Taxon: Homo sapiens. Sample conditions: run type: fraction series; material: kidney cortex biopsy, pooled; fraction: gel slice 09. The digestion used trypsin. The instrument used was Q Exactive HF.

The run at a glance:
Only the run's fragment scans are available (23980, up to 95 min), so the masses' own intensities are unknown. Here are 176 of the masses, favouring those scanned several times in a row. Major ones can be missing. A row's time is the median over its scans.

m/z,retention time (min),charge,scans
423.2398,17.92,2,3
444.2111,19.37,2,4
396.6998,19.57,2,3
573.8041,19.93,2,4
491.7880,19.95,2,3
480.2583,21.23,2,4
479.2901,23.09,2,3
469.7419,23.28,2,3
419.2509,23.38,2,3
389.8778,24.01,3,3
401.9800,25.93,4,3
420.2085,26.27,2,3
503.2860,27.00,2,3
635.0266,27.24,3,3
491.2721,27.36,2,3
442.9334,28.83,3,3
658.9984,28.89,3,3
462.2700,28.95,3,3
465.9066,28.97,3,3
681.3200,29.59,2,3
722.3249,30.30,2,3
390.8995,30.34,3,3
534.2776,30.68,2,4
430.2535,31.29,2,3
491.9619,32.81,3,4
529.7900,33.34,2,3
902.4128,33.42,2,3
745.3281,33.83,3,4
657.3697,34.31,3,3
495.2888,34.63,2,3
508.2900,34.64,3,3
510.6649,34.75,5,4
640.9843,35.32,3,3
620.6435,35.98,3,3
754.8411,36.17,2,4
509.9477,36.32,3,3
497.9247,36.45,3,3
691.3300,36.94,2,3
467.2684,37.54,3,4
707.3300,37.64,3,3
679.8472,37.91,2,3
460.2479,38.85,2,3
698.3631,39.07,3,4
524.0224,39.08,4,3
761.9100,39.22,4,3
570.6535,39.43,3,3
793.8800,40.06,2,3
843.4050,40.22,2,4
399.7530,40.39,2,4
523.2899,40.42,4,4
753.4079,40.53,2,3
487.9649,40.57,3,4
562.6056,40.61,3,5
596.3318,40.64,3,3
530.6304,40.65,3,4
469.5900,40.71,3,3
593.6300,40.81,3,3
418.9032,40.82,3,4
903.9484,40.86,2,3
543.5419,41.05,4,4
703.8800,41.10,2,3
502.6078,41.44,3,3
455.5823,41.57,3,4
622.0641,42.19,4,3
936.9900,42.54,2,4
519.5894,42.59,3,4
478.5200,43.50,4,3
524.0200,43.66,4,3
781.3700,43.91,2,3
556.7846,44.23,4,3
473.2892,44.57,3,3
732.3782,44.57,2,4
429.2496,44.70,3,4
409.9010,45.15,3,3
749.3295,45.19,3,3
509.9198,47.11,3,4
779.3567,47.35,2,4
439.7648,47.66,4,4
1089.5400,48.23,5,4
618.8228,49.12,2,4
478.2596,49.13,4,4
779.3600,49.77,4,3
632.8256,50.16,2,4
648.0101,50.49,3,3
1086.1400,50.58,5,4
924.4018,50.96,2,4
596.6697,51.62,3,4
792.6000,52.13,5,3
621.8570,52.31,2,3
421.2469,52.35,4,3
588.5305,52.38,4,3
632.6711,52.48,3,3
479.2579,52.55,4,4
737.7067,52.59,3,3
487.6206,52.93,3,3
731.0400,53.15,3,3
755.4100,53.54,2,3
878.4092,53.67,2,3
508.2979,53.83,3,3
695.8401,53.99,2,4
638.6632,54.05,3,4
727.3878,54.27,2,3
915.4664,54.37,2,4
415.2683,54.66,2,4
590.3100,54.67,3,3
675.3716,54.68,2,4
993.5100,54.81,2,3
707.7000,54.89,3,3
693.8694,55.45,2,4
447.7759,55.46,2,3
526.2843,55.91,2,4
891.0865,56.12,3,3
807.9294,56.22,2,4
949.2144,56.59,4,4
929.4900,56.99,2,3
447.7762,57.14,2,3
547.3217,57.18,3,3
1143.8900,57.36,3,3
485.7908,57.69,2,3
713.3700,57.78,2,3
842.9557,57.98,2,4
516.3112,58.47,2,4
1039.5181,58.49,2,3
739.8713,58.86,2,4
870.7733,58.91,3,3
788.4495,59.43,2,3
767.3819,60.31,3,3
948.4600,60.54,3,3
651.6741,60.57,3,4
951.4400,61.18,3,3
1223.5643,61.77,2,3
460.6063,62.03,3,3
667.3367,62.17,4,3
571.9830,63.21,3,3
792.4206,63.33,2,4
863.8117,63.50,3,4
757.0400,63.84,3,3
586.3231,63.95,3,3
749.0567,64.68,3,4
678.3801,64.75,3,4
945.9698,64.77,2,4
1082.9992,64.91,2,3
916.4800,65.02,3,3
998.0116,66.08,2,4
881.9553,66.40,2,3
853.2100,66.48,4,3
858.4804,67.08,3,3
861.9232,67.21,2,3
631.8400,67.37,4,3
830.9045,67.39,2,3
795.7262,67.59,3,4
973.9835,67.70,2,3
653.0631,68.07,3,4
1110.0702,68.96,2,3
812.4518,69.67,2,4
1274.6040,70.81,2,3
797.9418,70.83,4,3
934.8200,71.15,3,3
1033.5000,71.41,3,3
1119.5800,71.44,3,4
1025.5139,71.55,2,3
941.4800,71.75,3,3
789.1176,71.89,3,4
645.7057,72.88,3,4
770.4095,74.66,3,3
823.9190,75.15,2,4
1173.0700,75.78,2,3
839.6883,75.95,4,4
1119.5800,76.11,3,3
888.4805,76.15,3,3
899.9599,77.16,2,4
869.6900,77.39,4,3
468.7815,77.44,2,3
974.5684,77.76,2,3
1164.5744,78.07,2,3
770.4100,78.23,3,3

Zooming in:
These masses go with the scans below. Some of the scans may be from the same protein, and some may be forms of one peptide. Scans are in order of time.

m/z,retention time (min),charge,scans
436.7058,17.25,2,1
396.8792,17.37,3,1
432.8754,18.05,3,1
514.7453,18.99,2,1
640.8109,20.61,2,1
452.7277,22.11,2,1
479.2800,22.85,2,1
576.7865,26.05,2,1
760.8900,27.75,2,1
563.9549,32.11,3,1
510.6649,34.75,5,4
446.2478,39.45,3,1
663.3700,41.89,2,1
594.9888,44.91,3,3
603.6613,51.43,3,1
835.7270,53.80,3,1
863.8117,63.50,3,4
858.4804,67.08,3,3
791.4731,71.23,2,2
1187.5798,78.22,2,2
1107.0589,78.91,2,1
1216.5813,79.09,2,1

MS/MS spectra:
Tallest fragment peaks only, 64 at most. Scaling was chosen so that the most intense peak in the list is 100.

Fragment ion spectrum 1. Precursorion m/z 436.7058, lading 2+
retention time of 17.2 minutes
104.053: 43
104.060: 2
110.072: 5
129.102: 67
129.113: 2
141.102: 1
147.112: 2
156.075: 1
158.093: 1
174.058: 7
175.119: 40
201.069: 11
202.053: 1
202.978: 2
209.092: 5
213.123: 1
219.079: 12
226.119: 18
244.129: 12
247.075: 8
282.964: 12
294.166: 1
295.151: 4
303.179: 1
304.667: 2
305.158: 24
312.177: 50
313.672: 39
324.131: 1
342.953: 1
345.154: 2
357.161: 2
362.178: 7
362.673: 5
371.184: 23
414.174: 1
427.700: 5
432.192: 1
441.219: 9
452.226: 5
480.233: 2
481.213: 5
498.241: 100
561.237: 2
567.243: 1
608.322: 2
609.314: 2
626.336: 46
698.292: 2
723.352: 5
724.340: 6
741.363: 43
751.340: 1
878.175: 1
Peptide: MDKGEHR
Confidence: 0.99
Source protein: RNA-binding protein EWS (EWSR1, Q01844)
Peaks accounted for: 498.241: y_4; 312.177: y_2; 626.336: y_5; 741.363: y_6; 104.053: imm M; 175.119: y_1; 313.672: y_5^2; 305.158: y_5-NH3^2; 371.184: y_6^2; 244.129: internal DK; 219.079: a_2; 441.219: y_3; 247.075: b_2; 362.178: y_6-H2O^2; 724.340: y_6-NH3; 481.213: y_4-NH3; 452.226: internal KGEH; 362.673: y_6-NH3^2; 427.700: precursor-H2O^2; 110.072: imm H; 723.352: y_6-H2O; 295.151: y_2-NH3; 129.113: imm R; 609.314: y_5-NH3; 561.237: b_5; 698.292: b_6; 304.667: y_5-H2O^2; 480.233: y_4-H2O; 357.161: b_3-H2O; 608.322: y_5-H2O; 158.093: y_1-NH3; 294.166: y_2-H2O; 432.192: b_4; 324.131: internal GEH

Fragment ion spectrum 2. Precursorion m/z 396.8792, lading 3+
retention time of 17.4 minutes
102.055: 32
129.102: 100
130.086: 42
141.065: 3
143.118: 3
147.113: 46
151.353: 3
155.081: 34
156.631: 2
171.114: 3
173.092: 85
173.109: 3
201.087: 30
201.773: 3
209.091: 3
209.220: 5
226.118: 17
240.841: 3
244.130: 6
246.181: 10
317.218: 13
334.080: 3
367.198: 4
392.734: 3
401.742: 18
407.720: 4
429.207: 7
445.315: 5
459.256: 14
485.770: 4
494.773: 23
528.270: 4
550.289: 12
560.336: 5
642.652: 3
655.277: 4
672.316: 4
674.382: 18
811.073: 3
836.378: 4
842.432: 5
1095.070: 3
Peptide: AEADKNDKAVK
Confidence: 0.99
Source protein: Heat shock protein HSP 90-beta (HSP90AB1, P08238) (or a close relative)
Peaks accounted for: 129.102: y_1-H2O; 173.092: a_2; 147.113: y_1; 130.086: y_1-NH3; 102.055: imm E; 201.087: b_2; 494.773: y_9^2; 401.742: y_7^2; 674.382: y_6; 459.256: y_8^2; 317.218: y_3; 550.289: y_10-H2O^2; 246.181: y_2; 429.207: internal ADKN; 244.130: a_3; 445.315: y_4; 560.336: y_5; 485.770: y_9-H2O^2; 143.118: internal AV-CO; 392.734: y_7-H2O^2; 171.114: internal AV

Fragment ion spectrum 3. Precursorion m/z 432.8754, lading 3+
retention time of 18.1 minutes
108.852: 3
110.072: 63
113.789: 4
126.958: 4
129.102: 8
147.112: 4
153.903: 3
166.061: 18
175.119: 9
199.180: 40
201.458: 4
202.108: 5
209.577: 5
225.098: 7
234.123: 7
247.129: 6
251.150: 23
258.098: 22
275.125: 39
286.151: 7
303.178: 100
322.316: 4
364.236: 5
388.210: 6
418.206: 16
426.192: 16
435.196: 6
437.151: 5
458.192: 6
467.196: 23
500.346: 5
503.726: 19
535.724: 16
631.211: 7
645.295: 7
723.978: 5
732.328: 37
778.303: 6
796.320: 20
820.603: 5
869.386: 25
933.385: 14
Peptide: IIHHSGSM[Oxidation]DQR
Confidence: 0.99
Source protein: 1-phosphatidylinositol 4,5-bisphosphate phosphodiesterase delta-1 (PLCD1, P51178)
Peaks accounted for: 303.178: y_2; 110.072: imm H; 199.180: a_2; 275.125: internal HH; 732.328: y_7-CH4SO; 869.386: y_8-CH4SO; 251.150: b_4^2; 467.196: y_8^2; 796.320: y_7; 503.726: y_9-CH4SO^2; 418.206: y_3; 535.724: y_9^2; 933.385: y_8; 175.119: y_1; 225.098: internal HS; 645.295: y_6-CH4SO; 286.151: y_2-NH3; 435.196: y_8-CH4SO^2; 247.129: internal HH-CO; 458.192: y_8-H2O^2; 388.210: internal IHH; 364.236: b_3

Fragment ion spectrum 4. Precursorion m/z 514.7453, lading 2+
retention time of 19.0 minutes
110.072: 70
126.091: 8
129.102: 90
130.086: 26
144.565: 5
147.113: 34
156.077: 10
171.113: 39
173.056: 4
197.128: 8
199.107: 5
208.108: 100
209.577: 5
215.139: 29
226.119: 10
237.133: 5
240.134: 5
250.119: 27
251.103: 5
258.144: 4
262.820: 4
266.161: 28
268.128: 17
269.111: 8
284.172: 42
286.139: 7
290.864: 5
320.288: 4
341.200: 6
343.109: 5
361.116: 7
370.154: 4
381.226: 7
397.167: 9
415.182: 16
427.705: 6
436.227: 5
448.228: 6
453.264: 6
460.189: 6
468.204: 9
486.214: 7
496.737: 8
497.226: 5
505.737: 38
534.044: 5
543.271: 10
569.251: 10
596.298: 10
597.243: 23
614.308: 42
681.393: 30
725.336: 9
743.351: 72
Peptide: [Acetyl]-DKEAC[Carbamidomethyl]VHK
Confidence: 0.90
Source protein: Serotransferrin (TF, P02787)
Peaks accounted for: 129.102: y_1-H2O; 743.351: y_6; 110.072: imm H; 614.308: y_5; 284.172: y_2; 505.737: precursor-H2O^2; 147.113: y_1; 266.161: y_2-H2O; 130.086: y_1-NH3; 268.128: b_2-H2O; 415.182: b_3; 543.271: y_4; 397.167: b_3-H2O; 725.336: y_6-H2O; 468.204: b_4-H2O; 269.111: b_2-NH3; 486.214: b_4; 361.116: internal EAC[Carbamidomethyl]; 286.139: b_2; 460.189: internal EAC[Carbamidomethyl]V; 343.109: internal EAC[Carbamidomethyl]-H2O; 436.227: y_7^2; 237.133: internal VH; 258.144: a_2

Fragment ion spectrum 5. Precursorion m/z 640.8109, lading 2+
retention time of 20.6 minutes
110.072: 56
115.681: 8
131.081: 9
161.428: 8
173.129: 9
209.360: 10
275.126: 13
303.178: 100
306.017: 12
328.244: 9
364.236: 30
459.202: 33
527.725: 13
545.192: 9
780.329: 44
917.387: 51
Compared with scan 3, the neutral mass is about 16.00 Da lighter. Recurring here: that scan's b_3 and y_2. Moved by the same mass, divided by the ion's charge: scan 3's y_7 to 780.329, y_8 to 917.387, y_8^2 to 459.202, y_9^2 to 527.725.
Peptide: IIHHSGSMDQR
Confidence: 0.90
Source protein: 1-phosphatidylinositol 4,5-bisphosphate phosphodiesterase delta-1 (PLCD1, P51178)
Peaks accounted for: 303.178: y_2; 110.072: imm H; 917.387: y_8; 780.329: y_7; 459.202: y_8^2; 364.236: b_3; 275.126: internal HH; 527.725: y_9^2

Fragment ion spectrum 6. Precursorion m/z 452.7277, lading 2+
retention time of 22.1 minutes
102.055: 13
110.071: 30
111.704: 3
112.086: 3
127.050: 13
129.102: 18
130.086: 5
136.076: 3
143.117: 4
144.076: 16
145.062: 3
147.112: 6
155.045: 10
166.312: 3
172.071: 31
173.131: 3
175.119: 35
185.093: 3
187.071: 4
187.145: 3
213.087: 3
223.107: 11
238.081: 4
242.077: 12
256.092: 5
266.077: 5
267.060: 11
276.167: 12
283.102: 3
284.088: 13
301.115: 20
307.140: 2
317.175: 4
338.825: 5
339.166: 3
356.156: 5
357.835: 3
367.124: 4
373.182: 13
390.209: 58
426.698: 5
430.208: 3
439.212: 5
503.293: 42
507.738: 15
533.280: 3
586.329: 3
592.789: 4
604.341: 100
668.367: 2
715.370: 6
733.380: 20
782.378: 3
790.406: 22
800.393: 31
Peptide: NGETINTR
Confidence: 0.99
Source protein: Cullin-1 (CUL1, Q13616)
Peaks accounted for: 604.341: y_5; 390.209: y_3; 503.293: y_4; 175.119: y_1; 172.071: b_2; 790.406: y_7; 301.115: b_3; 733.380: y_6; 144.076: a_2; 373.182: y_3-NH3; 102.055: imm E; 284.088: b_3-NH3; 276.167: y_2; 155.045: b_2-NH3; 715.370: y_6-H2O; 187.071: internal GE; 112.086: imm R-NH3; 283.102: b_3-H2O; 586.329: y_5-H2O

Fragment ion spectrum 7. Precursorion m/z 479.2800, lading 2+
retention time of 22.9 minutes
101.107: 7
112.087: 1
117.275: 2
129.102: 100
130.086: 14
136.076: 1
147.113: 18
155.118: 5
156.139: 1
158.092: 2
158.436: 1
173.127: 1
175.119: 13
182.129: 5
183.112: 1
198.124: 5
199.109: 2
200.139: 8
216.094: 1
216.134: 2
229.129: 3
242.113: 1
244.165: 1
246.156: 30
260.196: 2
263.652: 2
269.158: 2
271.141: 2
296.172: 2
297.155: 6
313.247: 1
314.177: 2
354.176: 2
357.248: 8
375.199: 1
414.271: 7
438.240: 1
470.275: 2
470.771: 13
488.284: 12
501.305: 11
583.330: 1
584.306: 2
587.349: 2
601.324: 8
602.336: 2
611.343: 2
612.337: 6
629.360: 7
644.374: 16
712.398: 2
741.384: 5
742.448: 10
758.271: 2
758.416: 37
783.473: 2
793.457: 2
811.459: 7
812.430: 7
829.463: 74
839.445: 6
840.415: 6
Peptide: KANGVLEAR
Confidence: 0.99
Source protein: Choline transporter-like protein 2 (SLC44A2, Q8IWA5)
Peaks accounted for: 829.463: y_8; 758.416: y_7; 246.156: y_2; 644.374: y_6; 470.771: precursor-NH3^2; 175.119: y_1; 488.284: y_4; 200.139: b_2; 812.430: y_8-NH3; 101.107: a_1; 297.155: b_3-NH3; 182.129: b_2-H2O; 741.384: y_7-NH3; 229.129: y_2-NH3; 470.275: b_5; 271.141: internal NGV; 587.349: y_5; 712.398: b_7; 314.177: b_3; 158.092: y_1-NH3; 296.172: b_3-H2O; 354.176: b_4-NH3; 112.087: imm R-NH3; 183.112: b_2-NH3; 375.199: y_3
Likely also present: KSIQSGPLK, charge 2, m/z 479.29; its peaks: 147.113: y_1; 216.134: b_2; 260.196: y_2; 357.248: y_3; 414.271: y_4; 501.305: y_5; 629.360: y_6; 742.448: y_7

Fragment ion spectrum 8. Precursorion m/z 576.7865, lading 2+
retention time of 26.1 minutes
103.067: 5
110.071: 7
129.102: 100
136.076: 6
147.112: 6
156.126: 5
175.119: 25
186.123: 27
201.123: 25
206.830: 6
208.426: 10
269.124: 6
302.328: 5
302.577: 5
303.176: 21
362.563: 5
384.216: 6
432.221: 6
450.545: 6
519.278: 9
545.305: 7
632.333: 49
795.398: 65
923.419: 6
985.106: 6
Peptide: DGGKYSLEQR
Confidence: 0.99
Source protein: NCK-interacting protein with SH3 domain (NCKIPSD, Q9NZQ3)
Peaks accounted for: 795.398: y_6; 632.333: y_5; 186.123: internal GK; 201.123: internal SL; 175.119: y_1; 303.176: y_2; 519.278: y_9^2; 545.305: y_4; 432.221: y_3; 136.076: imm Y

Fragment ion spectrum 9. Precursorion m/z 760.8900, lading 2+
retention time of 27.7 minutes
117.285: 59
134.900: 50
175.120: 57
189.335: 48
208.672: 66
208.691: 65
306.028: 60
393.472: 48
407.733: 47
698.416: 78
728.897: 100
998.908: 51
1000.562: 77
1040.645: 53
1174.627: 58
Peptide: M[Oxidation]AQSSSKSPELLAR
Confidence: 0.90
Source protein: Cullin-1 (CUL1, Q13616)
Peaks accounted for: 728.897: precursor-CH4SO^2; 698.416: y_6; 1000.562: y_9; 1174.627: y_11; 175.120: y_1

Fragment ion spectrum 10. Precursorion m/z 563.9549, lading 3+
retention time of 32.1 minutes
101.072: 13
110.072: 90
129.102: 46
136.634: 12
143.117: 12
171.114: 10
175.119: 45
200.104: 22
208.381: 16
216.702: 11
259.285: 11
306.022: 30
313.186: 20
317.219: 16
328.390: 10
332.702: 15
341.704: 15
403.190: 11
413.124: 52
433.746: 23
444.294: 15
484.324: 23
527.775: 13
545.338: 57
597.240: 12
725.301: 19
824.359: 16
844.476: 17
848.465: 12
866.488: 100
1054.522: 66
Peptide: DC[Carbamidomethyl]HLAQVPSHTVVAR
Confidence: 0.99
Source protein: Serotransferrin (TF, P02787)
Peaks accounted for: 866.488: y_8; 110.072: imm H; 545.338: y_5; 413.124: b_3; 175.119: y_1; 433.746: y_8^2; 200.104: internal AQ; 313.186: internal LAQ; 725.301: b_6; 824.359: b_7; 341.704: y_6^2; 444.294: y_4; 332.702: y_6-H2O^2; 101.072: imm Q; 848.465: y_8-H2O; 597.240: b_5; 143.117: internal VA-CO; 171.114: internal VA

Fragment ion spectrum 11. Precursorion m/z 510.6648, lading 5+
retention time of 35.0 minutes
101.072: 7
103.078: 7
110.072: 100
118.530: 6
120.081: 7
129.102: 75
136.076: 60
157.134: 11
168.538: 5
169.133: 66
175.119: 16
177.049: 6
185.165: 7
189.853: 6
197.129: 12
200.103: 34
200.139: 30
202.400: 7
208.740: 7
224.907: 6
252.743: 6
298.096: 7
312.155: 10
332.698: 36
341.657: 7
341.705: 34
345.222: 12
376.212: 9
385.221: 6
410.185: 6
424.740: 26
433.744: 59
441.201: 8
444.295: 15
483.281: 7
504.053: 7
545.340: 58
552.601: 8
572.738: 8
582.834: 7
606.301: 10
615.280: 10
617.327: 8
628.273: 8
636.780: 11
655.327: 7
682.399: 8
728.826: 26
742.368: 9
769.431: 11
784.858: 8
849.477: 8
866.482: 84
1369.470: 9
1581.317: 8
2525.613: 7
Relative to scan 10, this peptide measures about 859.44 Da heavier. The peaks in common include that scan's y_1, y_4, y_5, y_6^2, y_8 and y_8^2.
Peptide: KPVDEYKDC[Carbamidomethyl]HLAQVPSHTVVAR
Confidence: 0.99
Source protein: Serotransferrin (TF, P02787)
Peaks accounted for: 110.072: imm H; 866.482: y_8; 169.133: internal PV-CO; 136.076: imm Y; 433.744: y_8^2; 545.340: y_5; 332.698: y_6-H2O^2; 341.705: y_6^2; 200.103: internal AQ; 424.740: y_8-H2O^2; 175.119: y_1; 444.295: y_4; 345.222: y_3; 197.129: internal PV; 769.431: y_7; 636.780: b_10^2; 312.155: internal PVD; 742.368: y_19^3; 376.212: y_7-H2O^2; 682.399: y_6; 628.273: b_10-NH3^2; 441.201: internal PVDE; 483.281: y_9^2; 582.834: y_11^2; 101.072: imm Q; 298.096: internal C[Carbamidomethyl]H; 385.221: y_7^2

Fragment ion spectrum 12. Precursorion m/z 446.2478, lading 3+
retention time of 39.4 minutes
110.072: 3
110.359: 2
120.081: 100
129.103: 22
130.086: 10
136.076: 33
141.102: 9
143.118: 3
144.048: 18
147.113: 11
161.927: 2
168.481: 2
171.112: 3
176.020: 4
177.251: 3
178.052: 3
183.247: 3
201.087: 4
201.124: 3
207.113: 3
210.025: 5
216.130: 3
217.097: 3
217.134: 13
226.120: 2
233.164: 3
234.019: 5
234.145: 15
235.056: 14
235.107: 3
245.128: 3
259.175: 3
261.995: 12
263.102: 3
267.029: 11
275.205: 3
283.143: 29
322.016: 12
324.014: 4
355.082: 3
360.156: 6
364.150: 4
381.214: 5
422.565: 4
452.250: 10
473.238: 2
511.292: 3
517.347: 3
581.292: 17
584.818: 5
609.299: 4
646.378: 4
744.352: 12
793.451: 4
Peptide: APFDLFENKKK
Confidence: 0.99
Source protein: Heat shock protein HSP 90-beta (HSP90AB1, P08238) (or a close relative)
Peaks accounted for: 120.081: imm F; 129.103: y_1-H2O; 147.113: y_1; 130.086: y_1-NH3; 141.102: a_2; 584.818: y_9^2; 793.451: y_6; 422.565: y_10^3; 646.378: y_5; 511.292: y_8^2; 275.205: y_2; 517.347: y_4; 259.175: y_4^2; 473.238: internal PFDL
Likely also present: FYEAFSK, charge 2, m/z 446.22; its peaks: 234.145: y_2; 381.214: y_3; 452.250: y_4; 581.292: y_5; 744.352: y_6

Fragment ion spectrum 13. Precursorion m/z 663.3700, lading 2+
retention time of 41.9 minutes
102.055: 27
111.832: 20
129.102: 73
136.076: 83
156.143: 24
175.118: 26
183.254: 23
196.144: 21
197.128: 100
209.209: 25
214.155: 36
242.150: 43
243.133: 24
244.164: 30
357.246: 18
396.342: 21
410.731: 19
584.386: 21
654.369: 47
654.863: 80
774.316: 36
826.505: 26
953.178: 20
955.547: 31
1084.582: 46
Peptide: QLEEEIARLPK
Confidence: 0.90
Source protein: Mitofusin-1 (MFN1, Q8IWA4)
Peaks accounted for: 654.863: precursor-NH3^2; 129.102: y_1-H2O; 654.369: precursor-H2O^2; 1084.582: y_9; 242.150: b_2; 214.155: a_2; 955.547: y_8; 244.164: y_2; 102.055: imm E; 826.505: y_7; 243.133: internal LE; 584.386: y_5; 357.246: y_3

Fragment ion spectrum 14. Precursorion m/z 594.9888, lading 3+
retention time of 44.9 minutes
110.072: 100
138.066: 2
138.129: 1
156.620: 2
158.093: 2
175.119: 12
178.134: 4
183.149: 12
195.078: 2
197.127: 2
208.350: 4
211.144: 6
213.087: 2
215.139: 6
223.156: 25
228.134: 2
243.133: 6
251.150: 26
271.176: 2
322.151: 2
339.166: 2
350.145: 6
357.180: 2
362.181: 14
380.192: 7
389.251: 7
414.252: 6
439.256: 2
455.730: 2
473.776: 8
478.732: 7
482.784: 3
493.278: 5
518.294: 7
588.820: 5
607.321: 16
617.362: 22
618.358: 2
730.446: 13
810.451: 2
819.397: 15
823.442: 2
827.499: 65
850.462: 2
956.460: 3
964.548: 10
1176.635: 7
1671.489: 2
Peptide: HLEINPDHPIVETLR
Confidence: 0.99
Source protein: Heat shock protein HSP 90-beta (HSP90AB1, P08238)
Peaks accounted for: 110.072: imm H; 827.499: y_7; 251.150: b_2; 223.156: a_2; 617.362: y_5; 607.321: b_5; 819.397: b_7; 362.181: b_3-H2O; 730.446: y_6; 183.149: internal PI-CO; 175.119: y_1; 964.548: y_8; 473.776: y_8-H2O^2; 478.732: b_8^2; 380.192: b_3; 518.294: y_4; 389.251: y_3; 1176.635: y_10; 350.145: internal PDH; 414.252: y_7^2; 243.133: internal LE; 211.144: internal PI; 215.139: internal TL; 493.278: b_4; 588.820: y_10^2; 956.460: b_8; 482.784: y_8^2; 823.442: y_14^2; 213.087: internal PD; 228.134: internal IN; 271.176: y_2-NH3; 158.093: y_1-NH3; 197.127: internal TL-H2O; 439.256: internal PIVE

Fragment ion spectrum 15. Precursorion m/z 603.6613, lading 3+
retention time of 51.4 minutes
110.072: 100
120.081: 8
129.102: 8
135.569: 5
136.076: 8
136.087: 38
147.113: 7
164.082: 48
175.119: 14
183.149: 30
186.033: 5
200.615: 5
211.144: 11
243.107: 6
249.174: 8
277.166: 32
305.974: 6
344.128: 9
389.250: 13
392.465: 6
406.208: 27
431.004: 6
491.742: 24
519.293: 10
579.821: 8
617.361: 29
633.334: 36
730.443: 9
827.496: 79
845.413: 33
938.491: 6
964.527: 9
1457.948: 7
Compared with scan 14, this peptide measures about 26.02 Da heavier. Shared peaks include that scan's y_1, y_3, y_5, y_6 and y_7. Moved by the same mass: that scan's b_2 to 277.166, b_3 to 406.208, b_4 to 519.293, b_5 to 633.334, b_7 to 845.413.
Peptide: [Delta:H(2)C(2)]-HLEINPDHPIVETLR
Confidence: 0.85
Lower-ranked matches: another sequence or form (0.15)
Source protein: Heat shock protein HSP 90-beta (HSP90AB1, P08238)
Peaks accounted for: 110.072: imm H; 827.496: y_7; 164.082: b_1; 136.087: a_1; 633.334: b_5; 845.413: b_7; 277.166: b_2; 183.149: internal PI-CO; 617.361: y_5; 406.208: b_3; 491.742: b_8^2; 175.119: y_1; 389.250: y_3; 211.144: internal PI; 519.293: b_4; 730.443: y_6; 579.821: y_10-H2O^2; 249.174: a_2

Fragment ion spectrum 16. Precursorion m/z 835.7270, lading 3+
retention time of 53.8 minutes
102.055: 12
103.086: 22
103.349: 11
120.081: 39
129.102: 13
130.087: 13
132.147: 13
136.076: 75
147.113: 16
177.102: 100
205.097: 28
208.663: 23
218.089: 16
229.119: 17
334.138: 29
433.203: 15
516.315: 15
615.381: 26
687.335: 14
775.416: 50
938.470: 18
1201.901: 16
Peptide: no confident match

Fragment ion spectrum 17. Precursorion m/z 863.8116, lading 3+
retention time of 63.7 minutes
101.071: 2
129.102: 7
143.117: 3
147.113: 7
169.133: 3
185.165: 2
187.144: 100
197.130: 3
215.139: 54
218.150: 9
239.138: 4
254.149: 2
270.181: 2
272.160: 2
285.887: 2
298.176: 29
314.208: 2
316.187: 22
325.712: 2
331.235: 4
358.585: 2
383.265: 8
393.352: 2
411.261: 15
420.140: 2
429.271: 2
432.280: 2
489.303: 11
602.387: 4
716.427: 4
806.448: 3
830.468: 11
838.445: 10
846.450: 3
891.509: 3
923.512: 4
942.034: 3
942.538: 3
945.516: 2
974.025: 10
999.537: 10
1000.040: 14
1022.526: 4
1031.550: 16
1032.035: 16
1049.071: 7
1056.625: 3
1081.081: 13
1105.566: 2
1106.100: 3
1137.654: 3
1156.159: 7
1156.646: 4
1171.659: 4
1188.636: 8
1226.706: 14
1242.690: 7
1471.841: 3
Peptide: TLTIVDTGIGM[Oxidation]TKADLINNLGTIAK
Confidence: 0.50
Lower-ranked matches: TLTLVDTGIGM[Oxidation]TKADLINNLGTIAK (0.50)
Leucine and isoleucine cannot be told apart here.
Source protein: Heat shock protein HSP 90-beta (HSP90AB1, P08238) (or a close relative)
Peaks accounted for under the best match: 187.144: a_2; 215.139: b_2; 298.176: b_3-H2O; 316.187: b_3; 1031.550: y_20^2; 411.261: b_4-H2O; 1081.081: y_21^2; 489.303: y_5; 830.468: y_8; 974.025: y_19^2; 838.445: y_16^2; 218.150: y_2; 147.113: y_1; 1242.690: y_12; 129.102: y_1-H2O; 331.235: y_3; 1022.526: y_20-H2O^2; 1171.659: y_11; 716.427: y_7; 602.387: y_6; 923.512: y_18^2; 942.538: y_19-CH4SO^2 13C; 891.509: y_18-CH4SO^2; 1471.841: y_14; 1056.625: y_10; 197.130: b_2-H2O; 942.034: y_19-CH4SO^2; 254.149: internal TGI-H2O; 314.208: y_3-NH3; 272.160: internal TGI; 429.271: b_4; 432.280: y_4

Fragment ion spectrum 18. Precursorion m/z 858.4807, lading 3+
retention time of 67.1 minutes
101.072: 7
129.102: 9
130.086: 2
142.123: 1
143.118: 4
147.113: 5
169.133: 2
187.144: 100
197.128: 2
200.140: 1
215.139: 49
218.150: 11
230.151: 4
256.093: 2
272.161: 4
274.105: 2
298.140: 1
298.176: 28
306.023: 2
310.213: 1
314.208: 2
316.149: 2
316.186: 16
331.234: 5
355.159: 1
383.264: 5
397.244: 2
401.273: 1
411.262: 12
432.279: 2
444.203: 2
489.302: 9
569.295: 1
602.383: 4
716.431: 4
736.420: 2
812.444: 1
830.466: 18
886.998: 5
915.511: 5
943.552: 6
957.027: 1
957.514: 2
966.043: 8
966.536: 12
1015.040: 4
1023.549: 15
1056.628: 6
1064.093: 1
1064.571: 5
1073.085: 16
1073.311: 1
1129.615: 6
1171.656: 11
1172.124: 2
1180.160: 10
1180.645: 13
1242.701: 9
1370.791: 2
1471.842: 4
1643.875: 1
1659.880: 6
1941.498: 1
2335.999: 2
Peptide: TLTIVDTGIGMTKADLINNLGTIAK
Confidence: 0.50
Lower-ranked matches: TLTLVDTGIGMTKADLINNLGTIAK (0.50)
Leucine and isoleucine cannot be told apart here.
Source protein: Heat shock protein HSP 90-beta (HSP90AB1, P08238) (or a close relative)
Peaks accounted for under the best match: 187.144: a_2; 215.139: b_2; 298.176: b_3-H2O; 830.466: y_8; 1073.085: y_21^2; 316.186: b_3; 1023.549: y_20^2; 411.262: b_4-H2O; 966.536: y_19^2 13C; 218.150: y_2; 1171.656: y_11; 1180.160: y_23^2; 129.102: y_1-H2O; 1242.701: y_12; 489.302: y_5; 966.043: y_19^2; 943.552: y_9; 1129.615: y_22^2; 1659.880: y_16; 1056.628: y_10; 915.511: y_18^2; 331.234: y_3; 147.113: y_1; 1064.571: y_21-NH3^2; 886.998: y_17^2; 1471.842: y_14; 272.161: internal TGI; 716.431: y_7; 602.383: y_6; 1015.040: y_20-NH3^2; 230.151: internal TK; 1370.791: y_13; 432.279: y_4; 957.514: y_19-NH3^2; 736.420: y_14^2; 256.093: internal DTG-H2O; 130.086: y_1-NH3; 314.208: y_3-NH3; 316.149: internal VDT; 197.128: b_2-H2O; 274.105: internal DTG; 298.140: internal VDT-H2O; 957.027: y_19-H2O^2; 200.140: y_2-H2O; 1064.093: y_21-H2O^2

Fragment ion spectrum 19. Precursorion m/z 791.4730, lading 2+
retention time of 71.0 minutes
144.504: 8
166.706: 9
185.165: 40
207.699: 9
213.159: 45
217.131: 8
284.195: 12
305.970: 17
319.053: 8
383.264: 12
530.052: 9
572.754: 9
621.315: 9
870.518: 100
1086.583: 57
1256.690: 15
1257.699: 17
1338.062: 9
Peptide: VLLGLSEPIFQLPR
Confidence: 0.90
Source protein: Mitofusin-1 (MFN1, Q8IWA4)
Peaks accounted for: 870.518: y_7; 1086.583: y_9; 213.159: b_2; 185.165: a_2; 1257.699: y_11 13C; 1256.690: y_11; 284.195: internal LLG; 383.264: b_4

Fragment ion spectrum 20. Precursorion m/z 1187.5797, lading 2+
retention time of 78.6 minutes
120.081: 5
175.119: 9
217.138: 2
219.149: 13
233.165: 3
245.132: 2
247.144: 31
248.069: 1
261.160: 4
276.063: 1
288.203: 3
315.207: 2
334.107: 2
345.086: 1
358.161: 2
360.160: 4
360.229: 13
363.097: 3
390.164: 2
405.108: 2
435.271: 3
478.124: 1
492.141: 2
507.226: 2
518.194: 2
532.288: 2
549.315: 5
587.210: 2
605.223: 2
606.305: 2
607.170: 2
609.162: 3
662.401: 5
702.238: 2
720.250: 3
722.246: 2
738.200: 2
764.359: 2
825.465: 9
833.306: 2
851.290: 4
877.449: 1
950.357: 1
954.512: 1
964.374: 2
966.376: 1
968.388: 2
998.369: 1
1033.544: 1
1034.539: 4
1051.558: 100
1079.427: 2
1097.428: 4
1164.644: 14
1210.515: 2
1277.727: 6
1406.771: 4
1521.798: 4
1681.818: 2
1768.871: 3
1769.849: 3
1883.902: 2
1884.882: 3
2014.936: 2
Peptide: VFIMDSC[Carbamidomethyl]DELIPEYLNFIR
Confidence: 0.99
Source protein: Heat shock protein HSP 90-beta (HSP90AB1, P08238)
Peaks accounted for: 1051.558: y_8; 247.144: b_2; 1164.644: y_9; 360.229: b_3; 219.149: a_2; 175.119: y_1; 825.465: y_6; 1277.727: y_10; 549.315: y_4; 120.081: imm F; 662.401: y_5; 360.160: internal IMD; 261.160: internal FI; 1521.798: y_12; 1034.539: y_8-NH3; 1097.428: b_9; 1406.771: y_11; 1768.871: y_14; 435.271: y_3; 363.097: internal DSC[Carbamidomethyl]; 233.165: internal FI-CO; 288.203: y_2; 358.161: internal DEL; 1681.818: y_13; 1883.902: y_15; 405.108: internal C[Carbamidomethyl]DE; 492.141: internal SC[Carbamidomethyl]DE; 507.226: internal FIMD; 390.164: internal PEY; 518.194: internal C[Carbamidomethyl]DEL; 334.107: internal MDS; 1210.515: b_10; 968.388: b_8; 532.288: y_4-NH3; 245.132: internal IM; 1079.427: b_9-H2O; 217.138: internal IM-CO; 764.359: internal PEYLNF; 2014.936: y_16; 276.063: internal C[Carbamidomethyl]D; 478.124: internal DSC[Carbamidomethyl]D; 954.512: y_7; 248.069: internal SC[Carbamidomethyl]; 345.086: internal DSC[Carbamidomethyl]-H2O; 1033.544: y_8-H2O

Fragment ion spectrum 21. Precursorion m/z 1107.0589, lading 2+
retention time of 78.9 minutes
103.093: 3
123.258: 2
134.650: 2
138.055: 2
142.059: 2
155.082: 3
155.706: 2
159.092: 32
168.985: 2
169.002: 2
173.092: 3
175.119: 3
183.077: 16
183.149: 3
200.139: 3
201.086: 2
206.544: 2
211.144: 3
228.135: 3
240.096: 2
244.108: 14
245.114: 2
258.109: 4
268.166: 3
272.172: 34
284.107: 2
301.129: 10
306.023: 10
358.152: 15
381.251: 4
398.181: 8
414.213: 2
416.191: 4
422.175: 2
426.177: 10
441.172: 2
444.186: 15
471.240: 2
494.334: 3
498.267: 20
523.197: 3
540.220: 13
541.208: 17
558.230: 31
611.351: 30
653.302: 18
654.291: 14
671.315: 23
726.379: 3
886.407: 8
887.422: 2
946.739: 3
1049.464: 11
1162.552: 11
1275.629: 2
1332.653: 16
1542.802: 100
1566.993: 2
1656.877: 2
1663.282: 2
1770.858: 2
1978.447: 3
Peptide: [Acetyl]-SAGWNIPIGLLYC[Carbamidomethyl]DLPEPR
Confidence: 0.80
Lower-ranked matches: another sequence or form (0.20)
Source protein: Serotransferrin (TF, P02787), if the peptide is right
Peaks accounted for: 1542.802: y_13; 272.172: y_2; 159.092: imm W; 558.230: b_5; 611.351: y_5; 671.315: b_6; 498.267: y_4; 653.302: b_6-H2O; 541.208: b_5-NH3; 183.077: b_2-H2O; 1332.653: y_11; 358.152: internal GWN; 444.186: b_4; 654.291: b_6-NH3; 244.108: internal GW; 540.220: b_5-H2O; 1049.464: y_8; 1162.552: y_9; 301.129: internal WN; 426.177: b_4-H2O; 886.407: y_7; 258.109: b_3; 416.191: a_4; 381.251: internal IPIG; 726.379: y_6; 175.119: y_1; 173.092: a_2; 228.135: internal NI; 268.166: internal PIG; 211.144: internal IP; 183.149: internal IP-CO; 200.139: internal NI-CO; 494.334: internal PIGLL; 240.096: b_3-H2O; 201.086: b_2; 414.213: internal WNI; 1275.629: y_10

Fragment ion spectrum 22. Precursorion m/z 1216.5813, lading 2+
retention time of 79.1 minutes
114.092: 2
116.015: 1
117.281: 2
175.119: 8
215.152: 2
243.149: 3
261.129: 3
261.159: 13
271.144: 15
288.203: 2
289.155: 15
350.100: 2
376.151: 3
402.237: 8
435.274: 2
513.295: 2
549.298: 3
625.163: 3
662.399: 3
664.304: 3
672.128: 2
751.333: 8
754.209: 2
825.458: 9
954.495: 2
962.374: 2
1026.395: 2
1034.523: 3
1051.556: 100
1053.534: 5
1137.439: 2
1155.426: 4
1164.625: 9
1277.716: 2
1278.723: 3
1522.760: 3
Against scan 20, this peptide measures about 58.00 Da heavier. Recurring here: scan 20's y_2, y_3, y_5, y_6, y_7, y_8, y_9 and y_10. Moved by the same mass: that scan's b_8 to 1026.395, b_9 to 1155.426.
Peptide: [Acetyl]-VFIM[Oxidation]DSC[Carbamidomethyl]DELIPEYLNFIR
Confidence: 0.85
Lower-ranked matches: another sequence or form (0.15)
Source protein: Heat shock protein HSP 90-beta (HSP90AB1, P08238)
Peaks accounted for: 1051.556: y_8; 289.155: b_2; 271.144: b_2-H2O; 261.159: a_2; 1164.625: y_9; 825.458: y_6; 402.237: b_3; 751.333: b_6; 175.119: y_1; 1155.426: b_9; 376.151: internal IM[Oxidation]D; 1278.723: y_10 13C; 664.304: b_5; 1034.523: y_8-NH3; 662.399: y_5; 288.203: y_2; 1277.716: y_10; 350.100: internal M[Oxidation]DS; 435.274: y_3; 1026.395: b_8; 954.495: y_7; 1137.439: b_9-H2O; 114.092: a_1

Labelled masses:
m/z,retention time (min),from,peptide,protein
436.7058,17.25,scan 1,MDKGEHR,EWSR1
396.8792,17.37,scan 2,AEADKNDKAVK,HSP90AB1 (or a close relative)
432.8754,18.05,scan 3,IIHHSGSM[Oxidation]DQR,PLCD1
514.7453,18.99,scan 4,[Acetyl]-DKEAC[Carbamidomethyl]VHK,TF
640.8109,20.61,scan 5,IIHHSGSMDQR,PLCD1
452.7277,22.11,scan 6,NGETINTR,CUL1
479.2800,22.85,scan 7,KANGVLEAR,SLC44A2
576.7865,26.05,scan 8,DGGKYSLEQR,NCKIPSD
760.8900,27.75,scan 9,M[Oxidation]AQSSSKSPELLAR,CUL1
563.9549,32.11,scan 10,DC[Carbamidomethyl]HLAQVPSHTVVAR,TF
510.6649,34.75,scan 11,KPVDEYKDC[Carbamidomethyl]HLAQVPSHTVVAR,TF
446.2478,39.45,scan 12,APFDLFENKKK,HSP90AB1 (or a close relative)
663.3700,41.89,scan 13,QLEEEIARLPK,MFN1
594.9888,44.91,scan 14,HLEINPDHPIVETLR,HSP90AB1
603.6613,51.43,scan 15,[Delta:H(2)C(2)]-HLEINPDHPIVETLR,HSP90AB1
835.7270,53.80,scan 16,no label,-
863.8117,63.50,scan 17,TLTIVDTGIGM[Oxidation]TKADLINNLGTIAK (I or L uncertain),HSP90AB1 (or a close relative)
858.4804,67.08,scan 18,TLTIVDTGIGMTKADLINNLGTIAK (I or L uncertain),HSP90AB1 (or a close relative)
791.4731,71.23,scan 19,VLLGLSEPIFQLPR,MFN1
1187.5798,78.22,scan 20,VFIMDSC[Carbamidomethyl]DELIPEYLNFIR,HSP90AB1
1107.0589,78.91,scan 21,[Acetyl]-SAGWNIPIGLLYC[Carbamidomethyl]DLPEPR (uncertain),"TF, if the peptide is right"
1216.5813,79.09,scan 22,[Acetyl]-VFIM[Oxidation]DSC[Carbamidomethyl]DELIPEYLNFIR,HSP90AB1

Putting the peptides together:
- Scans 2, 12, 14, 15, 17, 18, 20 and 22: 5 peptides of Heat shock protein HSP 90-beta (HSP90AB1, P08238). These scans cover residues 83-107, 339-349, 360-378, 625-639 and 642-652 of its 724 residues. 3 of the peptides could also come from a close relative.
- Scans 4, 10 and 11: 3 peptides of Serotransferrin (TF, P02787). These scans cover residues 252-273 and 611-618 of its 698 residues. Scan 21 may belong here too.
- Scans 6 and 9: 2 peptides of Cullin-1 (CUL1, Q13616). These scans cover residues 192-199 and 411-424 of its 776 residues.
- Scans 13 and 19: 2 peptides of Mitofusin-1 (MFN1, Q8IWA4). These scans cover residues 544-557 and 690-700 of its 741 residues.